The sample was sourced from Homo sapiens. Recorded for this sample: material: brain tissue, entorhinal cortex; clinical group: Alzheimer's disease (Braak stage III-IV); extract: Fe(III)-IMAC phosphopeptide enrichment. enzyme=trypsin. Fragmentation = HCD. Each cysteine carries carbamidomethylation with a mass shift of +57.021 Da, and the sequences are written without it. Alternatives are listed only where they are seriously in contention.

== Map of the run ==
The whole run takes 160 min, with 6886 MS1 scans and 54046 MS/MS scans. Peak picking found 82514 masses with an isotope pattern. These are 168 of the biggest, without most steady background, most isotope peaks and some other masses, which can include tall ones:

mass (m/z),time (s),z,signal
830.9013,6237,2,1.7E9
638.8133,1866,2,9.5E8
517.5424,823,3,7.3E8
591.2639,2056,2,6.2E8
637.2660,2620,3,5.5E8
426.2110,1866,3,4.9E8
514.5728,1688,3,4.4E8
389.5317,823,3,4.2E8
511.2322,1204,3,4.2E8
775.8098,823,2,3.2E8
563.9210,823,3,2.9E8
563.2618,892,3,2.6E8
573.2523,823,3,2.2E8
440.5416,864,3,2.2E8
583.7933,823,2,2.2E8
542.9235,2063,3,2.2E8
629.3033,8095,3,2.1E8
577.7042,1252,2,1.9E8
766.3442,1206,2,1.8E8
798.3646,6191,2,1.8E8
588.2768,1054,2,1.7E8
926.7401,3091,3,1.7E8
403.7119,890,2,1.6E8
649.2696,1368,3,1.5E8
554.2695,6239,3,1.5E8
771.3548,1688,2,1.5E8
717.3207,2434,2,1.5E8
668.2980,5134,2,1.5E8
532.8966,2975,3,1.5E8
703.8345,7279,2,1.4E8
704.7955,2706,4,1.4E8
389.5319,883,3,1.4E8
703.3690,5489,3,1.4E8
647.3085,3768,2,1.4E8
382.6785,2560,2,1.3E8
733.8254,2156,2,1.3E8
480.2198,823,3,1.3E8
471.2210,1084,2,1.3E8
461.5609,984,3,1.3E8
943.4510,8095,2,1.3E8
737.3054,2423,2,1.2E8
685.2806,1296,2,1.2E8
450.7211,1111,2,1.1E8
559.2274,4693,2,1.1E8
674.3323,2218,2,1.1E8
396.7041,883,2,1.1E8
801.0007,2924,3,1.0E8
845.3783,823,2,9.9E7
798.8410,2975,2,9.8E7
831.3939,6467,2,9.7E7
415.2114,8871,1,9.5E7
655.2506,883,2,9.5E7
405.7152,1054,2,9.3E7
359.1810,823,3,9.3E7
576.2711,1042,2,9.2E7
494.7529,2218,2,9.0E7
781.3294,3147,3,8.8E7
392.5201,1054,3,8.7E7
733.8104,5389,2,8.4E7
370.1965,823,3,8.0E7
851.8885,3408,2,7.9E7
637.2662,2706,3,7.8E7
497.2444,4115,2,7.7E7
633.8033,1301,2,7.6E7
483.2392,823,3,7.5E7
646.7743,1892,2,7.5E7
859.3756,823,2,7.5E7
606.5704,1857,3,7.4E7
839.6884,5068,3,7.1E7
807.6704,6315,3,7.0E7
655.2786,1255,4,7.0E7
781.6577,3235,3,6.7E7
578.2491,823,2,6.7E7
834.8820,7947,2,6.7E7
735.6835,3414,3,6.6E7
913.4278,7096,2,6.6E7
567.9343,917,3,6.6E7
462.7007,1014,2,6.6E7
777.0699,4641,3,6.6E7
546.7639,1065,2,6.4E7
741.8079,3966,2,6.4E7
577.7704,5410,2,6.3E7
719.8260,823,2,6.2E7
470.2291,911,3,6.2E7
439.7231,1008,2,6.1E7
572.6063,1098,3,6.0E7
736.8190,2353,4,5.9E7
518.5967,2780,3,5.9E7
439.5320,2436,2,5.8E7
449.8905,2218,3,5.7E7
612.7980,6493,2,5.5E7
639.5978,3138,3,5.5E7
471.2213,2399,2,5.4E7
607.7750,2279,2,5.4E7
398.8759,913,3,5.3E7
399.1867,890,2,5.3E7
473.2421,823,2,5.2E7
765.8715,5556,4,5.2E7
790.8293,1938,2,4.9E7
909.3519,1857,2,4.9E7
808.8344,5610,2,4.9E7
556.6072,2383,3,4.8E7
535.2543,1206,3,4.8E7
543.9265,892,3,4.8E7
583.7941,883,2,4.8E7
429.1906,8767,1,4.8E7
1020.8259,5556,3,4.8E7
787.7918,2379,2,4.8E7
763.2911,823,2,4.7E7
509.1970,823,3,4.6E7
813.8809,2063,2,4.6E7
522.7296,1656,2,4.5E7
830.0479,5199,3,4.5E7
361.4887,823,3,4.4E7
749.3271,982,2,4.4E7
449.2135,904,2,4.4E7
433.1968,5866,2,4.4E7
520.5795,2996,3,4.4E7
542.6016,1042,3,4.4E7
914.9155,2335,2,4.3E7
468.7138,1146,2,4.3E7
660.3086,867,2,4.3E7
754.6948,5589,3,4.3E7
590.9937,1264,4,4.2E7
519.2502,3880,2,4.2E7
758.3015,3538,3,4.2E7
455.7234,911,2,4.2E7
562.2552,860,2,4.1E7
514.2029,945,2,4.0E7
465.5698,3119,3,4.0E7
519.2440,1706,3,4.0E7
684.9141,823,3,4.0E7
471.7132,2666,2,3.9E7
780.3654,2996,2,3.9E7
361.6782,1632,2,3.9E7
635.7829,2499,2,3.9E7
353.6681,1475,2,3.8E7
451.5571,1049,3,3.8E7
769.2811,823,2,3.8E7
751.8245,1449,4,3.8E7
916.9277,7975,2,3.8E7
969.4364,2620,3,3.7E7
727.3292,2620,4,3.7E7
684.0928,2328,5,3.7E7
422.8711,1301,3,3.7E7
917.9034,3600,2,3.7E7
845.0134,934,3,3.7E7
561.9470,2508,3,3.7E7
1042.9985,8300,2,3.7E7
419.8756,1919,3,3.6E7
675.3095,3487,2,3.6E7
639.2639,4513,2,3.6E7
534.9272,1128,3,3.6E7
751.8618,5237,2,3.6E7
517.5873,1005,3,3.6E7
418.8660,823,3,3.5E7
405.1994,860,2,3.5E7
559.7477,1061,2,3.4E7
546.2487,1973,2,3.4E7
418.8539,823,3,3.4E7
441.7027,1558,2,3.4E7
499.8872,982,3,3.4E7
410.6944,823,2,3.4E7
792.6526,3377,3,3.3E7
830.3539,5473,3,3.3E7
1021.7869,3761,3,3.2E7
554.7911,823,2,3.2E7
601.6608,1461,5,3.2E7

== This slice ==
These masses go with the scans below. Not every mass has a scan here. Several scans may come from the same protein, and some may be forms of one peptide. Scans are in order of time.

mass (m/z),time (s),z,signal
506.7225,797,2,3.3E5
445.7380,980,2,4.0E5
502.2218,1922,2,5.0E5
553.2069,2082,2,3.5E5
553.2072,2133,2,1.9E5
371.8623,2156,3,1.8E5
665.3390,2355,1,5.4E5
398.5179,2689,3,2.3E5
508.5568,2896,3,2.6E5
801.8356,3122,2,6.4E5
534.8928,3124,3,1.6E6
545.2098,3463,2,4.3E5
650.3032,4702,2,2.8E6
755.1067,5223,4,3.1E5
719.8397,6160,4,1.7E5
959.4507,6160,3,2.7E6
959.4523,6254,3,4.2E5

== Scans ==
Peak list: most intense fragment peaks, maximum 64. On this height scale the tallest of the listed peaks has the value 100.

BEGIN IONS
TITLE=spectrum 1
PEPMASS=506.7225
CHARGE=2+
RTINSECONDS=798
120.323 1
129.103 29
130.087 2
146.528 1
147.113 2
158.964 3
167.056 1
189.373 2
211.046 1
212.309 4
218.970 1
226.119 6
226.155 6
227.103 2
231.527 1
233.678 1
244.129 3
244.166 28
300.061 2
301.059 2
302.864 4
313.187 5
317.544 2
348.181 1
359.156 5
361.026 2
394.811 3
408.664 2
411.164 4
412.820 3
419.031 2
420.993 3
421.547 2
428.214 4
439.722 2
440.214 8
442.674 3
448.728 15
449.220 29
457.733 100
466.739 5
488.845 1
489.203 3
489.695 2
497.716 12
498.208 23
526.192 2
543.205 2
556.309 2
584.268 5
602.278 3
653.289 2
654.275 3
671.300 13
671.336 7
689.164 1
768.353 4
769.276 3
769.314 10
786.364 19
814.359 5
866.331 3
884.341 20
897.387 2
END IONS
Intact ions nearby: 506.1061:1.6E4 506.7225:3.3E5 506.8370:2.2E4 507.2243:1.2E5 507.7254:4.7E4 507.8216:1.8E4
Explained peaks: 129.103 -> y1-18, 130.087 -> y1-17, 147.113 -> y1, 226.119 -> b2-18, 226.155 -> y2-18, 227.103 -> b2-17, 244.129 -> b2, 244.166 -> y2, 313.187 -> y3-98, 359.156 -> b3, 411.164 -> y3, 428.214 -> y4-98, 442.674 -> y7(2+), 457.733 -> parent-98(2+), 497.716 -> parent-18(2+), 498.208 -> parent-17(2+), 526.192 -> y4, 556.309 -> y5-98, 584.268 -> b5-18, 602.278 -> b5, 671.300 -> b6-98, 671.336 -> y6-98, 768.353 -> b7-98, 769.276 -> b6, 769.314 -> y6, 786.364 -> y7-98, 866.331 -> b7, 884.341 -> y7
Match: KDDKDS(+79.97)PK
ID confidence: confident
Runners-up: none close
From: Sodium/potassium-transporting ATPase subunit alpha-3 (ATP1A3, P13637)

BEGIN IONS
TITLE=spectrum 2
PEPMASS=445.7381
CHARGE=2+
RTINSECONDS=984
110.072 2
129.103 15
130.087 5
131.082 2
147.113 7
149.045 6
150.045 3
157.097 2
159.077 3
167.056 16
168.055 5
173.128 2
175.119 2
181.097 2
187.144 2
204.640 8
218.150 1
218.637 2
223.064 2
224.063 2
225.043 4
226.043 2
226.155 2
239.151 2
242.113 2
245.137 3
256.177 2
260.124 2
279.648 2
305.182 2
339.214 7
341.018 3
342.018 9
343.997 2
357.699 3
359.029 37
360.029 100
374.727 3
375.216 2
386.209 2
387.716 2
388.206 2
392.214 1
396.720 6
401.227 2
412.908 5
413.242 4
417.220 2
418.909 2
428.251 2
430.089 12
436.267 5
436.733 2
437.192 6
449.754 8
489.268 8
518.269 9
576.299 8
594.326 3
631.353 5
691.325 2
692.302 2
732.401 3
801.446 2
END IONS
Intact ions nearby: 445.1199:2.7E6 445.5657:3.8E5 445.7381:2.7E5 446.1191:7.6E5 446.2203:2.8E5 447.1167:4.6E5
Explained peaks: 131.082 -> a2, 159.077 -> b2, 175.119 -> y1, 242.113 -> b3-18, 260.124 -> b3, 357.699 -> y6-18(2+), 386.209 -> y7-18(2+), 417.220 -> y3, 436.733 -> parent-18(2+), 518.269 -> y4, 631.353 -> y5, 732.401 -> y6
Match: TGTLTQNR
ID confidence: probable
Runners-up: none close
From: Sodium/potassium-transporting ATPase subunit alpha-3 (ATP1A3, P13637) (or a close relative)

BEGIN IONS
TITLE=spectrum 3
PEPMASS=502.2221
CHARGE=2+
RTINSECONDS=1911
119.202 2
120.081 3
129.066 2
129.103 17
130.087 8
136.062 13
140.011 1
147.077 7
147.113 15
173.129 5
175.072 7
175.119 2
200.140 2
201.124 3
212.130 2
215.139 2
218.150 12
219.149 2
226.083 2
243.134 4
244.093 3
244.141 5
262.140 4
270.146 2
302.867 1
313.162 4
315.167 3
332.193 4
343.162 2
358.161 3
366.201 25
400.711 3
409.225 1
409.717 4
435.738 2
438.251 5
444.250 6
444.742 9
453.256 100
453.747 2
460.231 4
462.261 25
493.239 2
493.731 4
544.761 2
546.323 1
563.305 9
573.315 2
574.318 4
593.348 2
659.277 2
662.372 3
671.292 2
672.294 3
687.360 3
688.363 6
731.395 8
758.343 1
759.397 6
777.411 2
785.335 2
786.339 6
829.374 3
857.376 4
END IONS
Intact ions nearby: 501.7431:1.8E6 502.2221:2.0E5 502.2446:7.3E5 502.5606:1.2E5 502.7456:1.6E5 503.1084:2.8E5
Explained peaks: 129.103 -> y1-18, 130.087 -> y1-17, 147.077 -> a2, 147.113 -> y1, 175.072 -> b2, 244.093 -> b3-98, 262.140 -> y2, 343.162 -> b4-98, 366.201 -> y7-98(2+), 409.717 -> y8-98(2+), 444.250 -> y4-18, 462.261 -> y4, 563.305 -> y5, 662.372 -> y6, 731.395 -> y7-98, 829.374 -> y7
Match: SSS(+79.97)VTSIDK
ID confidence: confident
Runners-up: none close
From: Syntaxin-binding protein 5 (STXBP5, Q5T5C0)

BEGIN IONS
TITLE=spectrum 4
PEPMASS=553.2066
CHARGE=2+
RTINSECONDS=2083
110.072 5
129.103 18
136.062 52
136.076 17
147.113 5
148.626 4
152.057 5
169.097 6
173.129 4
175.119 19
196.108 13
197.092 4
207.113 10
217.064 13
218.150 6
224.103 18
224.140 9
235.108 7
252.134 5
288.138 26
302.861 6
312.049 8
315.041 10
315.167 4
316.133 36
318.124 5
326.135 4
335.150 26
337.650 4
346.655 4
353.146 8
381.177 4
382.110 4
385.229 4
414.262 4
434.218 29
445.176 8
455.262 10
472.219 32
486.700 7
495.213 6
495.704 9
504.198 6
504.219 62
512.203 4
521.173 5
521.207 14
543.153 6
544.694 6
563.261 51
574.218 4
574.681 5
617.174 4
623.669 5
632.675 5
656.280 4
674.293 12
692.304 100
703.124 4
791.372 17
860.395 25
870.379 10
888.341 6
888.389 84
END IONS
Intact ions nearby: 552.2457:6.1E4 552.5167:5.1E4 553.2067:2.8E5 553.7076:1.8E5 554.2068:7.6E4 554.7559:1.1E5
Explained peaks: 175.119 -> y1, 217.064 -> b2-98, 315.041 -> b2, 316.133 -> b3-98, 318.124 -> y2-17, 335.150 -> y2, 337.650 -> y5-18(2+), 346.655 -> y5(2+), 434.218 -> y3, 445.176 -> b4-98, 504.219 -> parent-98(2+), 521.207 -> parent-64(2+), 543.153 -> b4, 544.694 -> parent-17(2+), 563.261 -> y4, 574.218 -> b5-98, 674.293 -> y5-18, 692.304 -> y5, 791.372 -> y6, 860.395 -> y7-98
Match: M(+15.99)S(+79.97)VEEVCR
ID confidence: confident
Runners-up: none close
From: Sodium/potassium-transporting ATPase subunit alpha-3 (ATP1A3, P13637)

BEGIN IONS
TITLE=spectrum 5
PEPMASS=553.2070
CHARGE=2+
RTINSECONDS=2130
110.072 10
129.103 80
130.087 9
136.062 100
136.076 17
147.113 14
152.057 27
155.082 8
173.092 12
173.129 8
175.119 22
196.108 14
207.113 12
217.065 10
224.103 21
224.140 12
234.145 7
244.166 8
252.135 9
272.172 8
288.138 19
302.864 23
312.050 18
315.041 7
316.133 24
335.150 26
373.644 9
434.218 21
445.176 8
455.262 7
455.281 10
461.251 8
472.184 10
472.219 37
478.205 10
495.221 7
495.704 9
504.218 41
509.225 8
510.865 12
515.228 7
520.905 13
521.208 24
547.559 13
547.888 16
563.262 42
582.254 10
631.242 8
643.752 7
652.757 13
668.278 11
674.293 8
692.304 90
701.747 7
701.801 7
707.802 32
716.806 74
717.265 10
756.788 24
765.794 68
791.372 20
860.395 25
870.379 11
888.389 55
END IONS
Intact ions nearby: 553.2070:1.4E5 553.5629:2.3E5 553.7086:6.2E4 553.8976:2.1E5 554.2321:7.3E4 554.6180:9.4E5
Same precursor as scan 4. Recurring here: that scan's b2, y1, y2, y3, y4, y5 and y6.
Explained peaks: 175.119 -> y1, 217.065 -> b2-98, 315.041 -> b2, 316.133 -> b3-98, 335.150 -> y2, 434.218 -> y3, 445.176 -> b4-98, 504.218 -> parent-98(2+), 521.208 -> parent-64(2+), 563.262 -> y4, 674.293 -> y5-18, 692.304 -> y5, 791.372 -> y6, 860.395 -> y7-98
Match: M(+15.99)S(+79.97)VEEVCR
ID confidence: confident
Runners-up: none close
From: Sodium/potassium-transporting ATPase subunit alpha-3 (ATP1A3, P13637)

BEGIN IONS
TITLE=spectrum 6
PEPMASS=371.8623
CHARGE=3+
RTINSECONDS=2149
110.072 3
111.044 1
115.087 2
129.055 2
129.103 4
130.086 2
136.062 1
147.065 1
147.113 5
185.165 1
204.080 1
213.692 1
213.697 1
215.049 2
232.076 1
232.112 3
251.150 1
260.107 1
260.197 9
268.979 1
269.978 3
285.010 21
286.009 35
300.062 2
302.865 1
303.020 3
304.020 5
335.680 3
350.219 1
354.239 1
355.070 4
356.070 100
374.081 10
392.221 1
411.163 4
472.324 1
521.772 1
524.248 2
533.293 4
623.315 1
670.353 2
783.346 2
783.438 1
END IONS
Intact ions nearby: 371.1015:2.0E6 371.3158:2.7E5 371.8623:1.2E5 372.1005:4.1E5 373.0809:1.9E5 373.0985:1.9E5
Explained peaks: 110.072 -> immonium H, 129.103 -> y1-18, 130.086 -> y1-17, 147.113 -> y1, 204.080 -> a2, 232.076 -> b2, 260.197 -> y2, 335.680 -> y6(2+), 392.221 -> y7(2+), 521.772 -> y9(2+), 533.293 -> y5, 670.353 -> y6, 783.438 -> y7
Match: ACVIHGTDLK
ID confidence: probable
Runners-up: none close
From: Sodium/potassium-transporting ATPase subunit alpha-3 (ATP1A3, P13637)

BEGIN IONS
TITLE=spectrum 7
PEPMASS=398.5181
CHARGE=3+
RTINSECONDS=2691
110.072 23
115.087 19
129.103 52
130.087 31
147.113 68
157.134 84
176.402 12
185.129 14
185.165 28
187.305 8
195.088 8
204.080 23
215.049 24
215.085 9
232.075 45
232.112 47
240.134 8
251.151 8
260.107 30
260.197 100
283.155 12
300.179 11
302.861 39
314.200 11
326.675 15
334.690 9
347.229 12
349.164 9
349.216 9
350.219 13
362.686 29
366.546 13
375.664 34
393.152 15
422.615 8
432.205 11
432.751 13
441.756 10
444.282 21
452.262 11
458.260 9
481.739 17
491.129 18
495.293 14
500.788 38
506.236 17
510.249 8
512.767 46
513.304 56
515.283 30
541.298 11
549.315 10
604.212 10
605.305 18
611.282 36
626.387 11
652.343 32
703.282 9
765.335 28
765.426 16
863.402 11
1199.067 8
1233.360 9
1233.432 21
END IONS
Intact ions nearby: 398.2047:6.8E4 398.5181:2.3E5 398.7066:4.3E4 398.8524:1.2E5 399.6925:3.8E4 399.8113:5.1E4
Compared with scan 6, the neutral mass is about 79.97 Da heavier. The peaks in common include scan 6's b2, y1 and y2. Moved by the same mass, divided by the ion's charge: that scan's y6(2+) to 375.664, y7 to 863.402, y7(2+) to 432.205.
Explained peaks: 110.072 -> immonium H, 129.103 -> y1-18, 130.087 -> y1-17, 147.113 -> y1, 204.080 -> a2, 232.075 -> b2, 260.197 -> y2, 326.675 -> y6-98(2+), 350.219 -> int VIH, 375.664 -> y6(2+), 432.205 -> y7(2+), 432.751 -> y8-98(2+), 458.260 -> y4-98, 481.739 -> y8(2+), 491.129 -> int HGT(+79.97)D, 510.249 -> int CVIH, 512.767 -> y9-98(2+), 515.283 -> y5-98, 652.343 -> y6-98, 765.426 -> y7-98, 863.402 -> y7
Match: ACVIHGT(+79.97)DLK
ID confidence: confident
Runners-up: none close
From: Sodium/potassium-transporting ATPase subunit alpha-3 (ATP1A3, P13637)

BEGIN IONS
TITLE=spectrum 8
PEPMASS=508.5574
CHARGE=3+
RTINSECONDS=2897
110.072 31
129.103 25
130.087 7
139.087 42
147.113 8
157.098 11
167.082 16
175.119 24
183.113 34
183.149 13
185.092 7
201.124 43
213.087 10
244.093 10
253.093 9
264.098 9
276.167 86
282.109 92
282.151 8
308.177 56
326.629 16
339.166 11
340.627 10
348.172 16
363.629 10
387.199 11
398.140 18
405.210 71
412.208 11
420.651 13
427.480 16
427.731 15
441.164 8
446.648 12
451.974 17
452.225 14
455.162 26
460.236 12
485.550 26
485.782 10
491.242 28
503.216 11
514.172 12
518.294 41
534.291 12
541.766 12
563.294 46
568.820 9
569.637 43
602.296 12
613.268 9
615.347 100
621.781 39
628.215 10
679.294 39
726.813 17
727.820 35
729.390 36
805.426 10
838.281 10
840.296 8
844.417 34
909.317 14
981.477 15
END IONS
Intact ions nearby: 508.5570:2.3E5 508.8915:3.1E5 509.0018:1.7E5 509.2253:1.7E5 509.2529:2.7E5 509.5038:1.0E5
Explained peaks: 110.072 -> immonium H, 139.087 -> a2, 167.082 -> b2, 175.119 -> y1, 185.092 -> int PD-28, 213.087 -> int PD, 253.093 -> int HD, 264.098 -> b3-18, 276.167 -> y2, 282.109 -> b3, 308.177 -> y5(2+), 340.627 -> b6(2+), 387.199 -> y3-18, 398.140 -> b7(2+), 405.210 -> y3, 446.648 -> b8-17(2+), 455.162 -> b8(2+), 485.550 -> y12(3+), 491.242 -> y8(2+), 514.172 -> int DCTH, 518.294 -> y4, 541.766 -> y9(2+), 613.268 -> y10-17(2+), 615.347 -> y5, 621.781 -> y10(2+), 679.294 -> y11(2+), 727.820 -> y12(2+), 729.390 -> y6, 844.417 -> y7, 909.317 -> b8, 981.477 -> y8
Match: S(-18.01)PDCTHDNPLETR
ID confidence: probable
Runners-up: none close
From: Sodium/potassium-transporting ATPase subunit alpha-3 (ATP1A3, P13637)

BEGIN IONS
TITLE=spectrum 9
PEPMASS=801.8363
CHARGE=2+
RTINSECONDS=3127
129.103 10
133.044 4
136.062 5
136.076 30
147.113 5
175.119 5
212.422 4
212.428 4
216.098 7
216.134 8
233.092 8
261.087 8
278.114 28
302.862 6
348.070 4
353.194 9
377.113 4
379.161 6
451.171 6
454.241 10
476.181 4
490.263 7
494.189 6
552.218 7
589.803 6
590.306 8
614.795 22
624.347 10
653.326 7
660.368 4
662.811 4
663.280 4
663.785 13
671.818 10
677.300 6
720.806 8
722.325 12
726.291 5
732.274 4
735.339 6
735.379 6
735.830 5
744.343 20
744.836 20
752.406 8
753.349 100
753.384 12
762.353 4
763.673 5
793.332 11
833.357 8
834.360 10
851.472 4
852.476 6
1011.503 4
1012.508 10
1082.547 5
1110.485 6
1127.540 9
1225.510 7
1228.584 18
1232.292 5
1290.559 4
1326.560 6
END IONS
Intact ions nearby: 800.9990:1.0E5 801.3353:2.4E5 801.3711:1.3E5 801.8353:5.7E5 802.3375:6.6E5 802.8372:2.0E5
Explained peaks: 129.103 -> y1-18, 133.044 -> immonium C(cam), 136.076 -> immonium Y, 147.113 -> y1, 216.134 -> y2-98, 261.087 -> b2-17, 278.114 -> b2, 353.194 -> y3-98, 377.113 -> int TDC, 379.161 -> b3, 451.171 -> y3, 454.241 -> y4-98, 476.181 -> b4-18, 494.189 -> b4, 552.218 -> y4, 624.347 -> y6-98, 663.280 -> y11(2+), 722.325 -> y6, 752.406 -> y7-98, 833.357 -> y7-17, 851.472 -> y8-98, 1011.503 -> y9-98
Match: YNTDCVQGLTHS(+79.97)K
ID confidence: confident
Runners-up: none close
From: Sodium/potassium-transporting ATPase subunit alpha-3 (ATP1A3, P13637)

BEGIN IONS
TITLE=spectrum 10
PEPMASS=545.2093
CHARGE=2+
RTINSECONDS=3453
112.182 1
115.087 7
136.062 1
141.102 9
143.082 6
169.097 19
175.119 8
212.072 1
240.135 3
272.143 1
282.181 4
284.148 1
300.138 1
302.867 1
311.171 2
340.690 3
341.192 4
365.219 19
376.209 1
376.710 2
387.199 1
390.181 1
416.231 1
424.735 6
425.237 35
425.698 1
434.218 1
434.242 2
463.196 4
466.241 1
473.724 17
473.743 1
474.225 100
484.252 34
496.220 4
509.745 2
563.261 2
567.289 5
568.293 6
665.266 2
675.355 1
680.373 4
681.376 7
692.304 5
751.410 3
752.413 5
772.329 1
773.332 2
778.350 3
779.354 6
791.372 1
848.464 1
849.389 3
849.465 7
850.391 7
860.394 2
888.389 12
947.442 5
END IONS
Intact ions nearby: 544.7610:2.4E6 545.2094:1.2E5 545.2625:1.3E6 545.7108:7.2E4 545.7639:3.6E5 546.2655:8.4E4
Relative to scan 4, this peptide measures about 15.99 Da lighter. The peaks in common include that scan's y1, y3, y4, y5 and y6.
Explained peaks: 175.119 -> y1, 300.138 -> b3-98, 434.218 -> y3, 496.220 -> parent-98(2+), 563.261 -> y4, 692.304 -> y5, 791.372 -> y6, 860.394 -> y7-98
Match: MS(+79.97)VEEVCR
ID confidence: probable
Runners-up: none close
From: Sodium/potassium-transporting ATPase subunit alpha-3 (ATP1A3, P13637)

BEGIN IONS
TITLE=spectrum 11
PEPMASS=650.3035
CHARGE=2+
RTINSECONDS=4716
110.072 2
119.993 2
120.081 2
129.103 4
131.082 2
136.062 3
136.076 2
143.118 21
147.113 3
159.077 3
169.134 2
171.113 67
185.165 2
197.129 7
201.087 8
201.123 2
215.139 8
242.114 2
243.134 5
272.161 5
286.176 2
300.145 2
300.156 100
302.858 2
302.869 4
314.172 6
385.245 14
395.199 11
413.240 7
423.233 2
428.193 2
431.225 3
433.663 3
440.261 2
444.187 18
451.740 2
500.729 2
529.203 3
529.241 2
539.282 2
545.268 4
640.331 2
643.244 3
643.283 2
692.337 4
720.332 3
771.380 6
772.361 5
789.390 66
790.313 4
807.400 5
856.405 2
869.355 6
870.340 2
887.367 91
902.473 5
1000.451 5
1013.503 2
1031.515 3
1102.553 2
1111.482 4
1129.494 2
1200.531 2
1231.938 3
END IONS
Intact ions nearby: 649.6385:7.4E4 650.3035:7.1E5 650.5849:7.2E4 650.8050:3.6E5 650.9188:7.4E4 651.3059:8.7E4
Explained peaks: 120.081 -> immonium F, 129.103 -> y1-18, 143.118 -> a2, 147.113 -> y1, 171.113 -> b2, 201.087 -> int AE, 215.139 -> int EI-28, 243.134 -> int EI, 272.161 -> a3, 300.156 -> b3, 314.172 -> int AEI, 385.245 -> a4, 395.199 -> y7-98(2+), 413.240 -> b4, 431.225 -> y4-98, 444.187 -> y7(2+), 451.740 -> y8-98(2+), 500.729 -> y8(2+), 529.203 -> y4, 545.268 -> y5-98, 643.244 -> y5, 692.337 -> y6-98, 789.390 -> y7-98, 790.313 -> y6, 869.355 -> y7-18, 870.340 -> y7-17, 887.367 -> y7, 902.473 -> y8-98, 1000.451 -> y8, 1031.515 -> y9-98, 1102.553 -> y10-98, 1111.482 -> y9-18, 1129.494 -> y9, 1200.531 -> y10
Match: VAEIPFNS(+79.97)TNK
ID confidence: possible
Runners-up: VAEIPFNST(+79.97)NK - unlikely
From: Sodium/potassium-transporting ATPase subunit alpha-3 (ATP1A3, P13637) (or a close relative)

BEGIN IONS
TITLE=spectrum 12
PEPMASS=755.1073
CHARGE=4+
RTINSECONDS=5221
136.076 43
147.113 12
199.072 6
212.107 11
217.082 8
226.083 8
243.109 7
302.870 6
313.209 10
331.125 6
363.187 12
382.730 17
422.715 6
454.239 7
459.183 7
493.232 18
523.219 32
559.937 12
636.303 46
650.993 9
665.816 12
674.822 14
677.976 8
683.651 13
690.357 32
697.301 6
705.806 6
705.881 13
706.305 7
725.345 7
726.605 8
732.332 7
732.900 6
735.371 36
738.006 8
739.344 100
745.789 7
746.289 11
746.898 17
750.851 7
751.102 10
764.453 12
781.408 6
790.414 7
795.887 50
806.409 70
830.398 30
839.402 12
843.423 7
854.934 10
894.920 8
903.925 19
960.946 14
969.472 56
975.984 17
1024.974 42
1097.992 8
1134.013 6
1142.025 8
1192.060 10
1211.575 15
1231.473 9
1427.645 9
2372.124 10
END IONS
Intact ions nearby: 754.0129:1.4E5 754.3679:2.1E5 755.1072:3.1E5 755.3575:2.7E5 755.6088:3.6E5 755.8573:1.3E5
Explained peaks: 136.076 -> immonium Y, 147.113 -> y1, 199.072 -> int SE-18, 217.082 -> int SE, 243.109 -> int NQ, 313.209 -> b2, 331.125 -> int SEN, 363.187 -> y3, 382.730 -> b7-98(2+), 422.715 -> b7-18(2+), 459.183 -> int SENQ, 493.232 -> b13(3+), 523.219 -> y4, 559.937 -> b15(3+), 636.303 -> y5, 665.816 -> b12-18(2+), 674.822 -> b12(2+), 683.651 -> b18(3+), 690.357 -> b13-98(2+), 735.371 -> y6, 738.006 -> b19(3+), 739.344 -> b13(2+), 746.898 -> b14-98(2+), 750.851 -> parent-17(4+), 751.102 -> parent-17(4+) 13C, 764.453 -> b7-98, 790.414 -> b15-98(2+), 795.887 -> b14(2+), 806.409 -> y7, 830.398 -> b15-18(2+), 839.402 -> b15(2+), 854.934 -> b16-98(2+), 894.920 -> b16-18(2+), 903.925 -> b16(2+), 960.946 -> b17(2+), 969.472 -> y8, 975.984 -> b18-98(2+), 1024.974 -> b18(2+), 1097.992 -> b19-17(2+), 1142.025 -> b20(2+), 1211.575 -> y10, 1427.645 -> y12
Match: RRPVSVS(+79.97)PSSSQEISENQYAVICSEK
ID confidence: likely
Runners-up: RRPVS(+79.97)VSPSSSQEISENQYAVICSEK - unlikely
From: Syntaxin-binding protein 5 (STXBP5, Q5T5C0)

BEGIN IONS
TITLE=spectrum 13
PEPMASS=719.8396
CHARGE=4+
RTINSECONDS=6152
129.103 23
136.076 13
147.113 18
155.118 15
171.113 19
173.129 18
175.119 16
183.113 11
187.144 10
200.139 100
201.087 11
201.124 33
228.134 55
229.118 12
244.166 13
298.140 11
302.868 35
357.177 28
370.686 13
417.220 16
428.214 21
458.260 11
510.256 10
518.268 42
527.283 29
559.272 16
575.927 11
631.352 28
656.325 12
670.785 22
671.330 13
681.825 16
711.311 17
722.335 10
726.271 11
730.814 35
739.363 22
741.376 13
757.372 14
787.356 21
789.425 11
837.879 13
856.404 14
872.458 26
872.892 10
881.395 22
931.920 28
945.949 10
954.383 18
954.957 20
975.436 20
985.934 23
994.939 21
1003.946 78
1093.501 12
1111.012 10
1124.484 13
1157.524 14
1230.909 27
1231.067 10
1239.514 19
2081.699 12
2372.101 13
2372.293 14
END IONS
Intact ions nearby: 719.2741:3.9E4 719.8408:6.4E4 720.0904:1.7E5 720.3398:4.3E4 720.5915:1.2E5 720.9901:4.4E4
Compared with scan 2, this peptide measures about 1985.87 Da heavier. Recurring here: that scan's y1, y3, y4 and y5.
Explained peaks: 171.113 -> int AV, 175.119 -> y1, 200.139 -> a2, 201.087 -> int EA, 201.124 -> int VE-28, 228.134 -> b2, 229.118 -> int VE, 357.177 -> b3, 417.220 -> y3, 428.214 -> b4, 510.256 -> b5-17, 518.268 -> y4, 527.283 -> b5, 631.352 -> y5, 656.325 -> b6, 681.825 -> y12-98(2+), 730.814 -> y12(2+), 739.363 -> b7-18, 757.372 -> b7, 787.356 -> y13(2+), 789.425 -> y7, 837.879 -> y14(2+), 872.458 -> y8-98, 881.395 -> y15(2+), 931.920 -> y16(2+), 954.957 -> y18-98(2+), 975.436 -> y17(2+), 994.939 -> y18-18(2+), 1003.946 -> y18(2+), 1111.012 -> y20(2+)
Match: NLEAVETLGSTSTICSDKT(+79.97)GTLTQNR
ID confidence: probable
Runners-up: NLEAVETLGSTSTICS(+79.97)DKTGTLTQNR - unlikely
From: Sodium/potassium-transporting ATPase subunit alpha-3 (ATP1A3, P13637) (or a close relative)

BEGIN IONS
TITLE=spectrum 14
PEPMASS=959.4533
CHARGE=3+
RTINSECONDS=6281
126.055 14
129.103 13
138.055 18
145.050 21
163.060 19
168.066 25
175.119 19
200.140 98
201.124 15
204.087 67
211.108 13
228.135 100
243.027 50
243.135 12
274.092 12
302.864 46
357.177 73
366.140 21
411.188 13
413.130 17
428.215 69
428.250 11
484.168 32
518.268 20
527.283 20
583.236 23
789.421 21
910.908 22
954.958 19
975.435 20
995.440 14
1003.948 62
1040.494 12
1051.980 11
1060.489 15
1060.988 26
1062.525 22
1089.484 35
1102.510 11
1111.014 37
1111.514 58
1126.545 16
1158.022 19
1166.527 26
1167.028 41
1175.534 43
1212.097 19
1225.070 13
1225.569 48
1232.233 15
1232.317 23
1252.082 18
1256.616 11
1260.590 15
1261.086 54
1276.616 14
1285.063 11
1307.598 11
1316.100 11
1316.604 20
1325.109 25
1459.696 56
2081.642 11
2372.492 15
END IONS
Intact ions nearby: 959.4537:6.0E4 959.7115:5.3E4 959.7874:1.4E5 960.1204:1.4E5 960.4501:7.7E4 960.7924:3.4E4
Explained peaks: 175.119 -> y1, 200.140 -> a2, 211.108 -> b2-17, 228.135 -> b2, 243.135 -> int LE, 357.177 -> b3, 411.188 -> b4-17, 428.215 -> b4, 518.268 -> y4, 527.283 -> b5, 789.421 -> y7, 954.958 -> y18-98(2+), 975.435 -> y17(2+), 995.440 -> y18-17(2+), 1003.948 -> y18(2+), 1051.980 -> y19-17(2+), 1060.489 -> y19(2+), 1060.988 -> y19(2+) 13C, 1102.510 -> y20-17(2+), 1111.014 -> y20(2+), 1111.514 -> y20(2+) 13C, 1126.545 -> y21-98(2+), 1166.527 -> y21-18(2+), 1167.028 -> y21-17(2+), 1175.534 -> y21(2+), 1225.070 -> y22(2+), 1252.082 -> y23-17(2+), 1260.590 -> y23(2+), 1316.100 -> y24-18(2+), 1316.604 -> y24-17(2+), 1325.109 -> y24(2+)
Match: NLEAVETLGSTSTICS(+79.97)DKTGTLTQNR
ID confidence: unlikely
Runners-up: NLEAVETLGSTSTICSDKT(+79.97)GTLTQNR - unlikely; NLEAVETLGSTST(+79.97)ICSDKTGTLTQNR - unlikely; NLEAVETLGSTS(+79.97)TICSDKTGTLTQNR - unlikely
From: Sodium/potassium-transporting ATPase subunit alpha-3 (ATP1A3, P13637) (or a close relative), if the peptide is right

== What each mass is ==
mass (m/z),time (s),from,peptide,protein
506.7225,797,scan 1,KDDKDS(+79.97)PK,ATP1A3
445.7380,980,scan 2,TGTLTQNR,ATP1A3 (or a close relative)
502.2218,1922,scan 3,SSS(+79.97)VTSIDK,STXBP5
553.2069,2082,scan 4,M(+15.99)S(+79.97)VEEVCR,ATP1A3
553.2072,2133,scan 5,M(+15.99)S(+79.97)VEEVCR,ATP1A3
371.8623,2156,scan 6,ACVIHGTDLK,ATP1A3
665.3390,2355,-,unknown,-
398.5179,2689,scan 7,ACVIHGT(+79.97)DLK,ATP1A3
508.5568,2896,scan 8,S(-18.01)PDCTHDNPLETR,ATP1A3
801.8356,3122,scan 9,YNTDCVQGLTHS(+79.97)K,ATP1A3
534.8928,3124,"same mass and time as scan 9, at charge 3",YNTDCVQGLTHS(+79.97)K,ATP1A3
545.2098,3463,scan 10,MS(+79.97)VEEVCR,ATP1A3
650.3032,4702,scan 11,VAEIPFNS(+79.97)TNK (site uncertain),ATP1A3 (or a close relative)
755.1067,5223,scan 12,RRPVSVS(+79.97)PSSSQEISENQYAVICSEK (site uncertain),STXBP5
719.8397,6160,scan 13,NLEAVETLGSTSTICSDKT(+79.97)GTLTQNR (site uncertain),ATP1A3 (or a close relative)
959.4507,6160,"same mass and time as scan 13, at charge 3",NLEAVETLGSTSTICSDKT(+79.97)GTLTQNR (site uncertain),ATP1A3 (or a close relative)
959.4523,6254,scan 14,NLEAVETLGSTSTICS(+79.97)DKTGTLTQNR (only a guess),"ATP1A3 (or a close relative), if the peptide is right"

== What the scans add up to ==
- Scans 1, 2, 4, 5, 6, 7, 8, 9, 10, 11 and 13: 8 peptides of Sodium/potassium-transporting ATPase subunit alpha-3 (ATP1A3, P13637). These scans cover residues 5-12, 36-43, 45-57, 218-230, 350-375, 467-477 and 652-661 of its 1013 residues. 3 of the peptides could also come from a close relative. Scan 14 may belong here too.
- Scans 3 and 12: 2 peptides of Syntaxin-binding protein 5 (STXBP5, Q5T5C0). These scans cover residues 780-788 and 896-921 of its 1151 residues.